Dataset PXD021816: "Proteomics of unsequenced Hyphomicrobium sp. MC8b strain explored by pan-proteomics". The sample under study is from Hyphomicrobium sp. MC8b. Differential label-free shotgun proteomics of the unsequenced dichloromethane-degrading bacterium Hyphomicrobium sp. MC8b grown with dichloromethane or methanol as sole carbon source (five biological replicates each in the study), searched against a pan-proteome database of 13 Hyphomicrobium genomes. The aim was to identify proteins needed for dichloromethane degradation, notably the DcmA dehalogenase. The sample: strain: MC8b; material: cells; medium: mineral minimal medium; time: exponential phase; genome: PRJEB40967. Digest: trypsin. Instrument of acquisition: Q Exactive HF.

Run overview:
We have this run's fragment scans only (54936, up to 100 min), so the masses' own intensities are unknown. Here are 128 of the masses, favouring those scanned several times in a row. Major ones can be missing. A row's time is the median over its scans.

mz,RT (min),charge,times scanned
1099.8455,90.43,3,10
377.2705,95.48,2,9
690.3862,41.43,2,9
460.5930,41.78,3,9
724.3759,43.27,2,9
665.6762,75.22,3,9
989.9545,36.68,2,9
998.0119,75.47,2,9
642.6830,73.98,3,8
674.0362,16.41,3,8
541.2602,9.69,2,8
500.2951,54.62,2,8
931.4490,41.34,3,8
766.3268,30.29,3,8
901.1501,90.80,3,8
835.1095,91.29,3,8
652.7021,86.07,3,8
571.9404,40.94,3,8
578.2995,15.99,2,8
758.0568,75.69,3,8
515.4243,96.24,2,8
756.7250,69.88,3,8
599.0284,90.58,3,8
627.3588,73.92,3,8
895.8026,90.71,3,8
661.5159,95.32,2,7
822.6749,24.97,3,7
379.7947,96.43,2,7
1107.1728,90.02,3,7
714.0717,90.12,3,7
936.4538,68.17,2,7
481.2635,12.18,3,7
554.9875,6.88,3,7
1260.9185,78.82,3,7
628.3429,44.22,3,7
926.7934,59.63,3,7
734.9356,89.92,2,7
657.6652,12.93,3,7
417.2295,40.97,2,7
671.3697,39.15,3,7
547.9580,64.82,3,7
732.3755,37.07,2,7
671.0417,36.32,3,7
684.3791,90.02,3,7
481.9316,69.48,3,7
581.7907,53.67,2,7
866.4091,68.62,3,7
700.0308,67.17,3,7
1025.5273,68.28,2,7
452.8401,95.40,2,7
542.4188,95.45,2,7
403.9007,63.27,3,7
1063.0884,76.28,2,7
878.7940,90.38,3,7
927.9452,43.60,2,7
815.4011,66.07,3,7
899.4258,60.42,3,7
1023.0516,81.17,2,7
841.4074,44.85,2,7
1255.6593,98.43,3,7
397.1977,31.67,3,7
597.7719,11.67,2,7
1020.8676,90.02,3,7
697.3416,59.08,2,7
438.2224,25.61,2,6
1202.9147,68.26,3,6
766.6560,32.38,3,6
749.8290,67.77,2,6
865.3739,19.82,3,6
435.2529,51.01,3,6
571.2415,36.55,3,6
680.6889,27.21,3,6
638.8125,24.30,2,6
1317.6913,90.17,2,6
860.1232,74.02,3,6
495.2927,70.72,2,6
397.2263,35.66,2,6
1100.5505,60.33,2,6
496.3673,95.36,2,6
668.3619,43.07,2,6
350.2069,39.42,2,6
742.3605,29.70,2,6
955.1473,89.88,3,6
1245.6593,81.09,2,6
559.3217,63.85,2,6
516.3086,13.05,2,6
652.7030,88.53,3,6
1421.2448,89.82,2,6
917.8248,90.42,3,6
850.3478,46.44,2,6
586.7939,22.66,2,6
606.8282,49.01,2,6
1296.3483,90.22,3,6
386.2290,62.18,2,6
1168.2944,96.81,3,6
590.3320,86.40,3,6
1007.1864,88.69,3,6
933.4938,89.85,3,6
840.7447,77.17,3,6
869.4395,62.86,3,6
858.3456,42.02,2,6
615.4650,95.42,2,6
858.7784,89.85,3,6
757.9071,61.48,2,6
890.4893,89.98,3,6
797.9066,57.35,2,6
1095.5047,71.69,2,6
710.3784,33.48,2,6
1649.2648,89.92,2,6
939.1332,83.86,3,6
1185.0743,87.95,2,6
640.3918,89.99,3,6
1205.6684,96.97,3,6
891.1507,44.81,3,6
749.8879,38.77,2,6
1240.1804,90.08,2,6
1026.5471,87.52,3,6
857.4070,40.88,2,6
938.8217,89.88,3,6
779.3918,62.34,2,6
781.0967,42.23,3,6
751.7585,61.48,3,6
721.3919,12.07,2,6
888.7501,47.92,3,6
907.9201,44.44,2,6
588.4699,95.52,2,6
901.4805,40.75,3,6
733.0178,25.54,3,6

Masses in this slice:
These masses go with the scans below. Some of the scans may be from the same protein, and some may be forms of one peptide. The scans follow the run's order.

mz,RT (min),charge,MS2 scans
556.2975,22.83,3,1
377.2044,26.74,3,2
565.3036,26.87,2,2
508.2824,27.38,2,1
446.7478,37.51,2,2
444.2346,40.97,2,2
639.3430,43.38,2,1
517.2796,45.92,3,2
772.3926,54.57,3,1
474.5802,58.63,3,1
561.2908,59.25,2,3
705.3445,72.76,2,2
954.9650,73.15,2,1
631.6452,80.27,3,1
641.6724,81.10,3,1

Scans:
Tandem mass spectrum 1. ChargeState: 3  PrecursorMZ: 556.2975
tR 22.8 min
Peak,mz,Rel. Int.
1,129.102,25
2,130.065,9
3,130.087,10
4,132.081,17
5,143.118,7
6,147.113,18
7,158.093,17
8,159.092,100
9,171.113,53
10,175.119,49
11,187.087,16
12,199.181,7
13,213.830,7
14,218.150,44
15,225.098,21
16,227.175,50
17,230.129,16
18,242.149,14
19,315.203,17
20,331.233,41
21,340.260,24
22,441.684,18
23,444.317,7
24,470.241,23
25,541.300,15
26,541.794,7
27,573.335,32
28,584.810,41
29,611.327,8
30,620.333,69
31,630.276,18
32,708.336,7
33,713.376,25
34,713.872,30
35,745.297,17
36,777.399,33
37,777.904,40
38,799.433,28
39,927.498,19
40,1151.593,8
Peak annotations: nothing assigned
Likeliest peptide: not identified

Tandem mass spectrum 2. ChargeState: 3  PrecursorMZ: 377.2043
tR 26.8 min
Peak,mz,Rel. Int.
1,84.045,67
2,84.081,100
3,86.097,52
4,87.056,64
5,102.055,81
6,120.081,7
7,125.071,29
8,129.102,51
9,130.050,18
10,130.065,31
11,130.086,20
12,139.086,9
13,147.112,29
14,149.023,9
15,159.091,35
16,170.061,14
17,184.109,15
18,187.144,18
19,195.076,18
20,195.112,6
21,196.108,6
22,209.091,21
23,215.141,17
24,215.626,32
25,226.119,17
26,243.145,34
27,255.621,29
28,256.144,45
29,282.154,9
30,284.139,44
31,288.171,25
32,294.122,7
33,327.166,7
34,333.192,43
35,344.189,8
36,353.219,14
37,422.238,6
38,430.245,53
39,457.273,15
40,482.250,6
Peak annotations:
* 84.045 = imm. E-18
* 84.081 = imm. K-17
* 86.097 = imm. L/I
* 87.056 = a1
* 102.055 = imm. E
* 129.102 = y1-18
* 130.086 = y1-17
* 147.112 = y1
* 159.091 = imm. W
* 215.626 = y3^2+
* 226.119 = b2-17
* 243.145 = b2
* 327.166 = b3-17
* 333.192 = y2
* 344.189 = b3
* 430.245 = y3
* 457.273 = b4
Likeliest peptide: NKTLENPWK
Probability: 99%

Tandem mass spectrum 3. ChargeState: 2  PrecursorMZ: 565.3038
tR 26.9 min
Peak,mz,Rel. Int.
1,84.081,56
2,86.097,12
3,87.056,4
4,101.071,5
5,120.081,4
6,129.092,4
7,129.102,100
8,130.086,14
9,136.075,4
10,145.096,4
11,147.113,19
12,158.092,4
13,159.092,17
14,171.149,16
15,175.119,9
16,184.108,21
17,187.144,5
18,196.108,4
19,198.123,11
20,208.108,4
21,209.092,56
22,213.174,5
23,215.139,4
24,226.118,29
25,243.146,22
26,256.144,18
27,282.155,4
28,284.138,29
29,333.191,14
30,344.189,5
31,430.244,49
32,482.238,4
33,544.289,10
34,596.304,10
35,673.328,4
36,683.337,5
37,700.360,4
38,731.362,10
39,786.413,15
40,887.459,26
Same neutral mass as scan 2, in a different charge state and at about the same time. Shared peaks include scan 2's b2, b3, y1, y2 and y3.
Peak annotations:
* 84.081 = imm. K-17
* 86.097 = imm. L/I
* 87.056 = a1
* 129.102 = y1-18
* 130.086 = y1-17
* 147.113 = y1
* 159.092 = imm. W
* 226.118 = b2-17
* 243.146 = b2
* 333.191 = y2
* 344.189 = b3
* 430.244 = y3
* 544.289 = y4
* 673.328 = y5
* 683.337 = b6-17
* 700.360 = b6
* 786.413 = y6
* 887.459 = y7
Likeliest peptide: NKTLENPWK
Probability: 99%

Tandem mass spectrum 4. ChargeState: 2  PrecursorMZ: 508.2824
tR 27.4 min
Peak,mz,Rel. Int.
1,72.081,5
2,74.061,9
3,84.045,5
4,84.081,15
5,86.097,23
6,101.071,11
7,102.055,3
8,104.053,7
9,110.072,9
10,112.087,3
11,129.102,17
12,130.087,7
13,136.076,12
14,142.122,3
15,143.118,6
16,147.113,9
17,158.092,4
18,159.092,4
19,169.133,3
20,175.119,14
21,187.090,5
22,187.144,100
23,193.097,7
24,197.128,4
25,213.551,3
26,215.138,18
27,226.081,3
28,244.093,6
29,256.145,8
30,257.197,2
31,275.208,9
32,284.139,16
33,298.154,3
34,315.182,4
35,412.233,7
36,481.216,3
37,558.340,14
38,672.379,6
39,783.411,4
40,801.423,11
Peak annotations:
* 74.061 = a1
* 84.045 = imm. E-18
* 84.081 = imm. K-17
* 86.097 = imm. L/I
* 102.055 = imm. E
* 129.102 = y1-18
* 130.087 = y1-17
* 147.113 = y1
* 159.092 = imm. W
* 187.144 = a2
* 197.128 = b2-18
* 215.138 = b2
* 226.081 = EN-18 internal
* 244.093 = EN internal
* 256.145 = PW-28 internal
* 257.197 = y2-18
* 275.208 = y2
* 284.139 = PW internal
* 315.182 = WK internal
* 412.233 = PWK internal
* 558.340 = y4
* 672.379 = y5
* 783.411 = y6-18
* 801.423 = y6
Likeliest peptide: TLENPWKK
Probability: 99%

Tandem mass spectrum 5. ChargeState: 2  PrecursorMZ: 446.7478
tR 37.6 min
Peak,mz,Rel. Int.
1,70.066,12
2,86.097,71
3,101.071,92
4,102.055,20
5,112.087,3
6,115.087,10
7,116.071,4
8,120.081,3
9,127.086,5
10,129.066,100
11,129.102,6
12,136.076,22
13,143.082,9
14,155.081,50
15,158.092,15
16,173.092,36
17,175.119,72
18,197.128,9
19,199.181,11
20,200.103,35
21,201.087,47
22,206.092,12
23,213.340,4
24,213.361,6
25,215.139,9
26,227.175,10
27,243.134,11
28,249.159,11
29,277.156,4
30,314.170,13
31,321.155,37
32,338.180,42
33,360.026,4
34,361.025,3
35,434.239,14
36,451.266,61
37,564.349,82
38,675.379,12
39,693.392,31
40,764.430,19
Peak annotations:
* 86.097 = imm. L/I
* 101.071 = a2
* 102.055 = imm. E
* 112.087 = imm. R-17
* 115.087 = AA-28 internal
* 129.066 = b2
* 136.076 = imm. Y
* 143.082 = AA internal
* 158.092 = y1-17
* 173.092 = AE-28 internal
* 175.119 = y1
* 199.181 = IL-28 internal
* 200.103 = b3
* 201.087 = AE internal
* 215.139 = EI-28 internal
* 227.175 = IL internal
* 243.134 = EI internal
* 249.159 = LY-28 internal
* 277.156 = LY internal
* 314.170 = AEI internal
* 321.155 = y2-17
* 338.180 = y2
* 434.239 = y3-17
* 451.266 = y3
* 564.349 = y4
* 675.379 = y5-18
* 693.392 = y5
* 764.430 = y6
Likeliest peptide: GAAEILYR
Probability: 99%

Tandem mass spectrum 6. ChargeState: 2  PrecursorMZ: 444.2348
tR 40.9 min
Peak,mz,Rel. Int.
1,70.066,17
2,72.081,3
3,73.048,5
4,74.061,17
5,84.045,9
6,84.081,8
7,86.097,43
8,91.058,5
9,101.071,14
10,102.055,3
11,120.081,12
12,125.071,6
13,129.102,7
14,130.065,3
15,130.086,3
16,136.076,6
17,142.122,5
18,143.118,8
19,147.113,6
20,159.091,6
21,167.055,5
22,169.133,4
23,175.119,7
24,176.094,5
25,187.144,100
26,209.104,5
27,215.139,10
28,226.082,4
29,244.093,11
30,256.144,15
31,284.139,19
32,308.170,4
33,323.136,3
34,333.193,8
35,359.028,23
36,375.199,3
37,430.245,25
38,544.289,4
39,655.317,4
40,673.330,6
Relative to scan 4, this peptide measures about 128.10 Da lighter. Recurring here: that scan's b2 and y1. Shifted by that mass: scan 4's y4 to 430.245 (y3 here), y5 to 544.289 (y4 here), y6 to 673.330 (y5 here).
Peak annotations:
* 70.066 = imm. P
* 74.061 = a1
* 84.045 = imm. E-18
* 84.081 = imm. K-17
* 86.097 = imm. L/I
* 102.055 = imm. E
* 129.102 = y1-18
* 130.086 = y1-17
* 147.113 = y1
* 159.091 = imm. W
* 187.144 = a2
* 215.139 = b2
* 226.082 = EN-18 internal
* 244.093 = EN internal
* 256.144 = PW-28 internal
* 284.139 = PW internal
* 333.193 = y2
* 430.245 = y3
* 544.289 = y4
* 655.317 = y5-18
* 673.330 = y5
Likeliest peptide: TLENPWK
Probability: 99%

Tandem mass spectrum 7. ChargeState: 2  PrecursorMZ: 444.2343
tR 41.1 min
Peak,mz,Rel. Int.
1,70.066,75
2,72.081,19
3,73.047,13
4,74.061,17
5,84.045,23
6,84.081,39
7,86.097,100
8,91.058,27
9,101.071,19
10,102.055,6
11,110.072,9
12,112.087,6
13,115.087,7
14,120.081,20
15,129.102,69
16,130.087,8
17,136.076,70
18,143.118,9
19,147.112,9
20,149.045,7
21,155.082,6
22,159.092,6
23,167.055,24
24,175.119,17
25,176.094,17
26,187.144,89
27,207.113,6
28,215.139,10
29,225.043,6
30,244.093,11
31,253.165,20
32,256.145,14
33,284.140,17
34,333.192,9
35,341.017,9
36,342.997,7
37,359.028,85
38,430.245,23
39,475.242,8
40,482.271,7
The same precursor as scan 6 and at about the same time. Shared peaks include scan 6's b2, y1, y2 and y3.
Peak annotations:
* 70.066 = imm. P
* 74.061 = a1
* 84.045 = imm. E-18
* 84.081 = imm. K-17
* 86.097 = imm. L/I
* 102.055 = imm. E
* 129.102 = y1-18
* 130.087 = y1-17
* 147.112 = y1
* 159.092 = imm. W
* 187.144 = a2
* 215.139 = b2
* 333.192 = y2
* 430.245 = y3
Likeliest peptide: TLENPWK
Probability: 95%

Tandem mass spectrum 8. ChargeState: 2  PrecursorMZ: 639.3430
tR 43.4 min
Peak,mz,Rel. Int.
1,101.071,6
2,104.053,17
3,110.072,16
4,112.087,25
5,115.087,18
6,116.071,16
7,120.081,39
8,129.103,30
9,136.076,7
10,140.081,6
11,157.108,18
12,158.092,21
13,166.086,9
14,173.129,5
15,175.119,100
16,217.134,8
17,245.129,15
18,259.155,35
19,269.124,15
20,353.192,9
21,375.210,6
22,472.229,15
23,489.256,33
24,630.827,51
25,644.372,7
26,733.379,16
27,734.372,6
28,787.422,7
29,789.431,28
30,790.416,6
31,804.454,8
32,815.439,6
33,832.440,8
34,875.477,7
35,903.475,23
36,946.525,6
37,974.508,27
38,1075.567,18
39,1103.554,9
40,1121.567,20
Peak annotations:
* 112.087 = imm. R-17
* 120.081 = imm. F
* 157.108 = y1-18
* 158.092 = y1-17
* 175.119 = y1
* 217.134 = PF-28 internal
* 245.129 = PF internal
* 375.210 = b3
* 472.229 = b4-17
* 489.256 = b4
* 630.827 = parent-17^2+
* 733.379 = b6
* 789.431 = y7
* 832.440 = b7
* 875.477 = a8
* 903.475 = b8
* 946.525 = a9
* 974.508 = b9
* 1075.567 = a10
* 1103.554 = b10
* 1121.567 = y10
Likeliest peptide: RFANPFVAAER
Probability: 99%

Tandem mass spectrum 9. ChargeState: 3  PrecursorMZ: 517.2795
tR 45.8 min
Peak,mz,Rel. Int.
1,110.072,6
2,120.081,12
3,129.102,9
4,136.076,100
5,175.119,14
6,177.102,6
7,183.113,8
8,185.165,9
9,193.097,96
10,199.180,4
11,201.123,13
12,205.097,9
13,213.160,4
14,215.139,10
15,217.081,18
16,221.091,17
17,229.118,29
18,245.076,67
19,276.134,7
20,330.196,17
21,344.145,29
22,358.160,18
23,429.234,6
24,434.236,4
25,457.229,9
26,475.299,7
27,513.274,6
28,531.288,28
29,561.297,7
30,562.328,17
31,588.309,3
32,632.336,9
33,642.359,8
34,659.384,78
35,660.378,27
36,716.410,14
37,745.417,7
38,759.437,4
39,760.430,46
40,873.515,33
Peak annotations:
* 129.102 = y1-18
* 136.076 = imm. Y
* 185.165 = VI-28 internal
* 193.097 = a2
* 201.123 = ID-28 internal
* 213.160 = VI internal
* 215.139 = IT internal
* 217.081 = DE-28 internal
* 221.091 = b2
* 229.118 = ID internal
* 245.076 = DE internal
* 330.196 = y6^2+
* 344.145 = DEV internal
* 358.160 = IDE internal
* 457.229 = IDEV internal
* 475.299 = y4
* 562.328 = y5
* 642.359 = y6-17
* 659.384 = y6
* 760.430 = y7
* 873.515 = y8
Likeliest peptide: GYIDEVITPSATRK
Probability: 90%

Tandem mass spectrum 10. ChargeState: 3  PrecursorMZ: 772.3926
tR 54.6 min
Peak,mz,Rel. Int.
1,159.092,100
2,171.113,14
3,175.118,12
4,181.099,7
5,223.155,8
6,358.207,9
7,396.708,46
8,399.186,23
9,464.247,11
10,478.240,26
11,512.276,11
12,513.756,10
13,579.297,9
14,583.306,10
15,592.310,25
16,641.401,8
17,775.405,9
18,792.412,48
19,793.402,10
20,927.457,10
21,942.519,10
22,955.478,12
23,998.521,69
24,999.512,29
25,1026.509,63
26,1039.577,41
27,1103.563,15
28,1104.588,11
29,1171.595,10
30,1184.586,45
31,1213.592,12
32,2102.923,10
Peak annotations:
* 159.092 = imm. W
* 171.113 = AV internal
* 223.155 = a2
* 358.207 = y4-64
* 396.708 = b7^2+
* 399.186 = PTAE internal
* 478.240 = b8^2+
* 513.756 = b9^2+
* 579.297 = b5
* 583.306 = PTAEIA internal
* 592.310 = y6
* 792.412 = b7
* 942.519 = y10-64
* 955.478 = b8
* 1026.509 = b9
* 1039.577 = y11-64
Likeliest peptide: HIRGDVNYAWPTAEIAVM[Oxidation]GAK
Probability: 90%

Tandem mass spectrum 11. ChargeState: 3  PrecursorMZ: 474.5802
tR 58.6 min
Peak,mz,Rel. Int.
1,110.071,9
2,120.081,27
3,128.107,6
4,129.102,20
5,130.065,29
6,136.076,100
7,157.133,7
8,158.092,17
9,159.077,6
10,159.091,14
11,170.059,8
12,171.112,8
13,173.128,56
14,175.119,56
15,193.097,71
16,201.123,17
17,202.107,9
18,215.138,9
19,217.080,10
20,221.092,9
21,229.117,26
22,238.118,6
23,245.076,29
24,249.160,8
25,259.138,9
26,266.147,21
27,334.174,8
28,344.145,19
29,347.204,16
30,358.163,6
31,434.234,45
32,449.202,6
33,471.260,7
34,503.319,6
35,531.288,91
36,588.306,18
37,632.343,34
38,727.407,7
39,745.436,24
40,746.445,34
Relative to scan 9, the neutral mass is about 128.10 Da lighter. The peaks in common include scan 9's b2. Shifted by that mass, divided by the ion's charge: that scan's y4 to 347.204 (y3 here), y5 to 434.234 (y4 here), y6 to 531.288 (y5 here), y6^2+ to 266.147 (y5^2+ here).
Peak annotations:
* 136.076 = imm. Y
* 158.092 = y1-17
* 159.077 = SA internal
* 175.119 = y1
* 193.097 = a2
* 201.123 = ID-28 internal
* 215.138 = IT internal
* 217.080 = DE-28 internal
* 221.092 = b2
* 229.117 = ID internal
* 245.076 = DE internal
* 259.138 = y2-17
* 266.147 = y5^2+
* 334.174 = b3
* 344.145 = DEV internal
* 347.204 = y3
* 358.163 = IDE internal
* 434.234 = y4
* 449.202 = b4
* 531.288 = y5
* 727.407 = y7-18
Likeliest peptide: GYIDEVITPSATR
Probability: 99%

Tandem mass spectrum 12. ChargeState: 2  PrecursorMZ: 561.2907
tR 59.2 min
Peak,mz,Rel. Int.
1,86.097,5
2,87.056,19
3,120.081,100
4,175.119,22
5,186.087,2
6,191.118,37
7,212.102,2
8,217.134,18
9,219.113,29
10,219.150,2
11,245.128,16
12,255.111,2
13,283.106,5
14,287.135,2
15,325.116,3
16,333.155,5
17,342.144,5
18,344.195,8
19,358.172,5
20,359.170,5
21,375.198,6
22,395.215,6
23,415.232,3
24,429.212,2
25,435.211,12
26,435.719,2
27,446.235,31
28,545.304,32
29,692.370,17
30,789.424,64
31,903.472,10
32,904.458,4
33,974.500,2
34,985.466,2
Compared with scan 8, the neutral mass is about 156.10 Da lighter. The peaks in common include scan 8's y1 and y7. Shifted by that mass: scan 8's b3 to 219.113 (b2 here), b4 to 333.155 (b3 here).
Peak annotations:
* 87.056 = imm. N
* 120.081 = imm. F
* 175.119 = y1
* 186.087 = AN internal
* 191.118 = a2
* 212.102 = NP internal
* 217.134 = PF-28 internal
* 219.113 = b2
* 245.128 = PF internal
* 287.135 = y2-17
* 333.155 = b3
* 344.195 = PFV internal
* 358.172 = y3-17
* 359.170 = NPF internal
* 375.198 = y3
* 395.215 = y7^2+
* 415.232 = PFVA internal
* 429.212 = y4-17
* 446.235 = y4
* 545.304 = y5
* 692.370 = y6
* 789.424 = y7
* 903.472 = y8
* 974.500 = y9
Likeliest peptide: FANPFVAAER
Probability: 99%

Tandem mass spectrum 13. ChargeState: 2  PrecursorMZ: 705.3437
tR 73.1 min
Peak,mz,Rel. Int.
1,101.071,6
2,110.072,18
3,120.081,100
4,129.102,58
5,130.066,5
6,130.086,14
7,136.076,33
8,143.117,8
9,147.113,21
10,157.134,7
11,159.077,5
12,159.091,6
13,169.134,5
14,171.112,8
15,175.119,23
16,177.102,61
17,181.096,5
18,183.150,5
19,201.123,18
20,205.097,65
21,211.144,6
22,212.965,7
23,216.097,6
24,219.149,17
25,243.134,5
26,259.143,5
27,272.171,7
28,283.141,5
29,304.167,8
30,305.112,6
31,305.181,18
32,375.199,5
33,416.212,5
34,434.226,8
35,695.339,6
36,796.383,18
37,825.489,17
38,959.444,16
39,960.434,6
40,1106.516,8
Peak annotations:
* 120.081 = imm. F
* 129.102 = y1-18
* 130.086 = y1-17
* 136.076 = imm. Y
* 147.113 = y1
* 159.077 = SA internal
* 177.102 = a2
* 201.123 = y2-17
* 205.097 = b2
* 216.097 = TN internal
* 304.167 = b3
* 305.181 = y3
* 416.212 = y4-18
* 434.226 = y4
* 695.339 = y6
* 796.383 = y7
* 959.444 = y8
* 1106.516 = y9
Likeliest peptide: GFVFYTNFESAK
Probability: 99%

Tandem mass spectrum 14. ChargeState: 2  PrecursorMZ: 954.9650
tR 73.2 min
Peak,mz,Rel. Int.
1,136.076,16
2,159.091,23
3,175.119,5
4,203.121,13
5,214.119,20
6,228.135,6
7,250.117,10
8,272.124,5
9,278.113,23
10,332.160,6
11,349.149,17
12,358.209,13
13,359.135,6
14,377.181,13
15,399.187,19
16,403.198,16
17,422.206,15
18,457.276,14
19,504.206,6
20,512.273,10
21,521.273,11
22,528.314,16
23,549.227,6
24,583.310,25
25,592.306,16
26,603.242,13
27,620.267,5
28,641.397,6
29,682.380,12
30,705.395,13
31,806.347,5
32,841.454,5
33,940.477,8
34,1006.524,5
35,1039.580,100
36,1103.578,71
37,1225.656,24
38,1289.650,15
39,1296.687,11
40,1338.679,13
Compared with scan 10, the neutral mass is about 406.24 Da lighter. Shared peaks include that scan's y6. Moved by the same mass: that scan's b8 to 549.227 (b5 here), b9 to 620.267 (b6 here).
Peak annotations:
* 136.076 = imm. Y
* 159.091 = imm. W
* 272.124 = b3
* 349.149 = NYA internal
* 358.209 = y4-64
* 377.181 = VNY internal
* 399.187 = PTAE internal
* 422.206 = y4
* 457.276 = y5-64
* 512.273 = PTAEI internal
* 521.273 = y5
* 528.314 = y6-64
* 549.227 = b5
* 583.310 = PTAEIA internal
* 592.306 = y6
* 603.242 = b6-17
* 620.267 = b6
* 641.397 = y7-64
* 705.395 = y7
* 806.347 = b7
* 1006.524 = y10
* 1039.580 = y11-64
* 1103.578 = y11
* 1225.656 = y12-64
* 1289.650 = y12
* 1296.687 = y13-64
Likeliest peptide: GDVNYAWPTAEIAVM[Oxidation]GAK
Probability: 99%

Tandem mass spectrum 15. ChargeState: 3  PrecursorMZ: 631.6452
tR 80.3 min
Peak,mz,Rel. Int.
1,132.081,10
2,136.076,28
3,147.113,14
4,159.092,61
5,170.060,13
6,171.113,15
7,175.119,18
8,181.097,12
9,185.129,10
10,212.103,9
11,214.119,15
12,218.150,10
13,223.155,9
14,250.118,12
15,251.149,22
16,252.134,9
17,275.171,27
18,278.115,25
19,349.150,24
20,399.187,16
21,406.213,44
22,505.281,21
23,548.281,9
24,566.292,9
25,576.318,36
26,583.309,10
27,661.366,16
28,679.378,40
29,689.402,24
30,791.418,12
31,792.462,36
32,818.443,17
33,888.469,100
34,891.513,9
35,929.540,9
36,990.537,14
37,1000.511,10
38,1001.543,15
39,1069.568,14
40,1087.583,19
Relative to scan 14, the neutral mass is about 16.00 Da lighter. Moved by the same mass: scan 14's y4 to 406.213, y5 to 505.281, y6 to 576.318, y7 to 689.402, y10 to 990.537.
Peak annotations:
* 136.076 = imm. Y
* 147.113 = y1
* 159.092 = imm. W
* 171.113 = AV internal
* 185.129 = IA internal
* 214.119 = VN internal
* 218.150 = y2
* 250.118 = NY-28 internal
* 275.171 = y3
* 278.115 = NY internal
* 349.150 = NYA internal
* 399.187 = PTAE internal
* 406.213 = y4
* 505.281 = y5
* 576.318 = y6
* 583.309 = PTAEIA internal
* 689.402 = y7
* 818.443 = y8
* 990.537 = y10
* 1069.568 = y11-18
* 1087.583 = y11
Likeliest peptide: GDVNYAWPTAEIAVMGAK
Probability: 99%
Further peaks fit a co-eluting peptide: HLVDTLIVIPNQNLFR [z=3] - y1 175.119, b2 251.149, b5 566.292, b6 679.378, y6 791.418, b7 792.462, y7 888.469

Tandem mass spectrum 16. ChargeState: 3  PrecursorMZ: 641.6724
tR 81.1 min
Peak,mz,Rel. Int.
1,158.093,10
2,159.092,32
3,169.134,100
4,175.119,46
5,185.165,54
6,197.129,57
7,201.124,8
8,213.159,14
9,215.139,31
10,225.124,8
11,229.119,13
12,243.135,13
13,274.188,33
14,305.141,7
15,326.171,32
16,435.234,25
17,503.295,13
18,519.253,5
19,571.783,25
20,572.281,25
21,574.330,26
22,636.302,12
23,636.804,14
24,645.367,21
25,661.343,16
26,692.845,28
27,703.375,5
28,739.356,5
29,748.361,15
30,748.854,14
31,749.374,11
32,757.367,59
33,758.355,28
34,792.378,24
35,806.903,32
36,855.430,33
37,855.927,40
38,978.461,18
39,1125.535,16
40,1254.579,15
Peak annotations:
* 158.093 = y1-17
* 159.092 = imm. W
* 169.134 = PV-28 internal
* 175.119 = y1
* 185.165 = a2
* 197.129 = PV internal
* 201.124 = VE-28 internal
* 213.159 = b2
* 215.139 = EI-28 internal
* 225.124 = EI-18 internal
* 229.119 = VE internal
* 243.135 = EI internal
* 326.171 = PVE internal
* 435.234 = y3
* 571.783 = y8^2+
* 572.281 = y8^2+ isotope
* 636.302 = y9^2+
* 636.804 = y9^2+ isotope
* 661.343 = y5-17
* 692.845 = y10^2+
* 748.361 = y11-18^2+
* 748.854 = y11-17^2+
* 757.367 = y11^2+
* 792.378 = y6-17
* 806.903 = y12^2+
* 855.430 = y13^2+
* 855.927 = y13^2+ isotope
* 978.461 = y7-17
* 1125.535 = y8-17
* 1254.579 = y9-17
Likeliest peptide: VLPVEIEFWMSRPYR as its M+1 isotope
Probability: 99%

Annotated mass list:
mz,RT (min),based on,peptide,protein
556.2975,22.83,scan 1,unassigned,-
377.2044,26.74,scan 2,NKTLENPWK,Propionyl-CoA carboxylase beta chain (A0A1I7NCN1)
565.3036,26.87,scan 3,NKTLENPWK,Propionyl-CoA carboxylase beta chain (A0A1I7NCN1)
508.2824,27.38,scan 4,TLENPWKK,Propionyl-CoA carboxylase beta chain (A0A1I7NCN1)
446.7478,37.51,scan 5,GAAEILYR,Propionyl-CoA carboxylase beta chain (A0A1I7NCN1)
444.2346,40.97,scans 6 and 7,TLENPWK,Propionyl-CoA carboxylase beta chain (A0A1I7NCN1)
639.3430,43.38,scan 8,RFANPFVAAER,Propionyl-CoA carboxylase beta chain (A0A1I7NCN1)
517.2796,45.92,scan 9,GYIDEVITPSATRK,Propionyl-CoA carboxylase beta chain (A0A1I7NCN1)
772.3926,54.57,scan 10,HIRGDVNYAWPTAEIAVM[Oxidation]GAK,Propionyl-CoA carboxylase beta chain (A0A1I7NCN1)
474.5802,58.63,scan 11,GYIDEVITPSATR,Propionyl-CoA carboxylase beta chain (A0A1I7NCN1)
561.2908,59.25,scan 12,FANPFVAAER,Propionyl-CoA carboxylase beta chain (A0A1I7NCN1)
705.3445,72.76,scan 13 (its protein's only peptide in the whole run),GFVFYTNFESAK,pdxH (rests on one peptide)
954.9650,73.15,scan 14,GDVNYAWPTAEIAVM[Oxidation]GAK,Propionyl-CoA carboxylase beta chain (A0A1I7NCN1)
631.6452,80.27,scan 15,GDVNYAWPTAEIAVMGAK,Propionyl-CoA carboxylase beta chain (A0A1I7NCN1)
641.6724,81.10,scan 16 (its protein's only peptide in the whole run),VLPVEIEFWMSRPYR as its M+1 isotope,pdxH (rests on one peptide)

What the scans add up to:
- Scans 2, 3, 4, 5, 6, 7, 8, 9, 10, 11, 12, 14 and 15: 10 peptides of Propionyl-CoA carboxylase beta chain (SAMN04488557_1583, A0A1I7NCN1, Hyphomicrobium facile). These scans cover residues 413-441, 460-484 and 495-504 of its 510 residues.
- Scans 13 and 16: 2 peptides of Pyridoxine/pyridoxamine 5'-phosphate oxidase (pdxH, A0A1I7NFT8, Hyphomicrobium facile). These scans cover residues 80-91 and 185-199 of its 222 residues.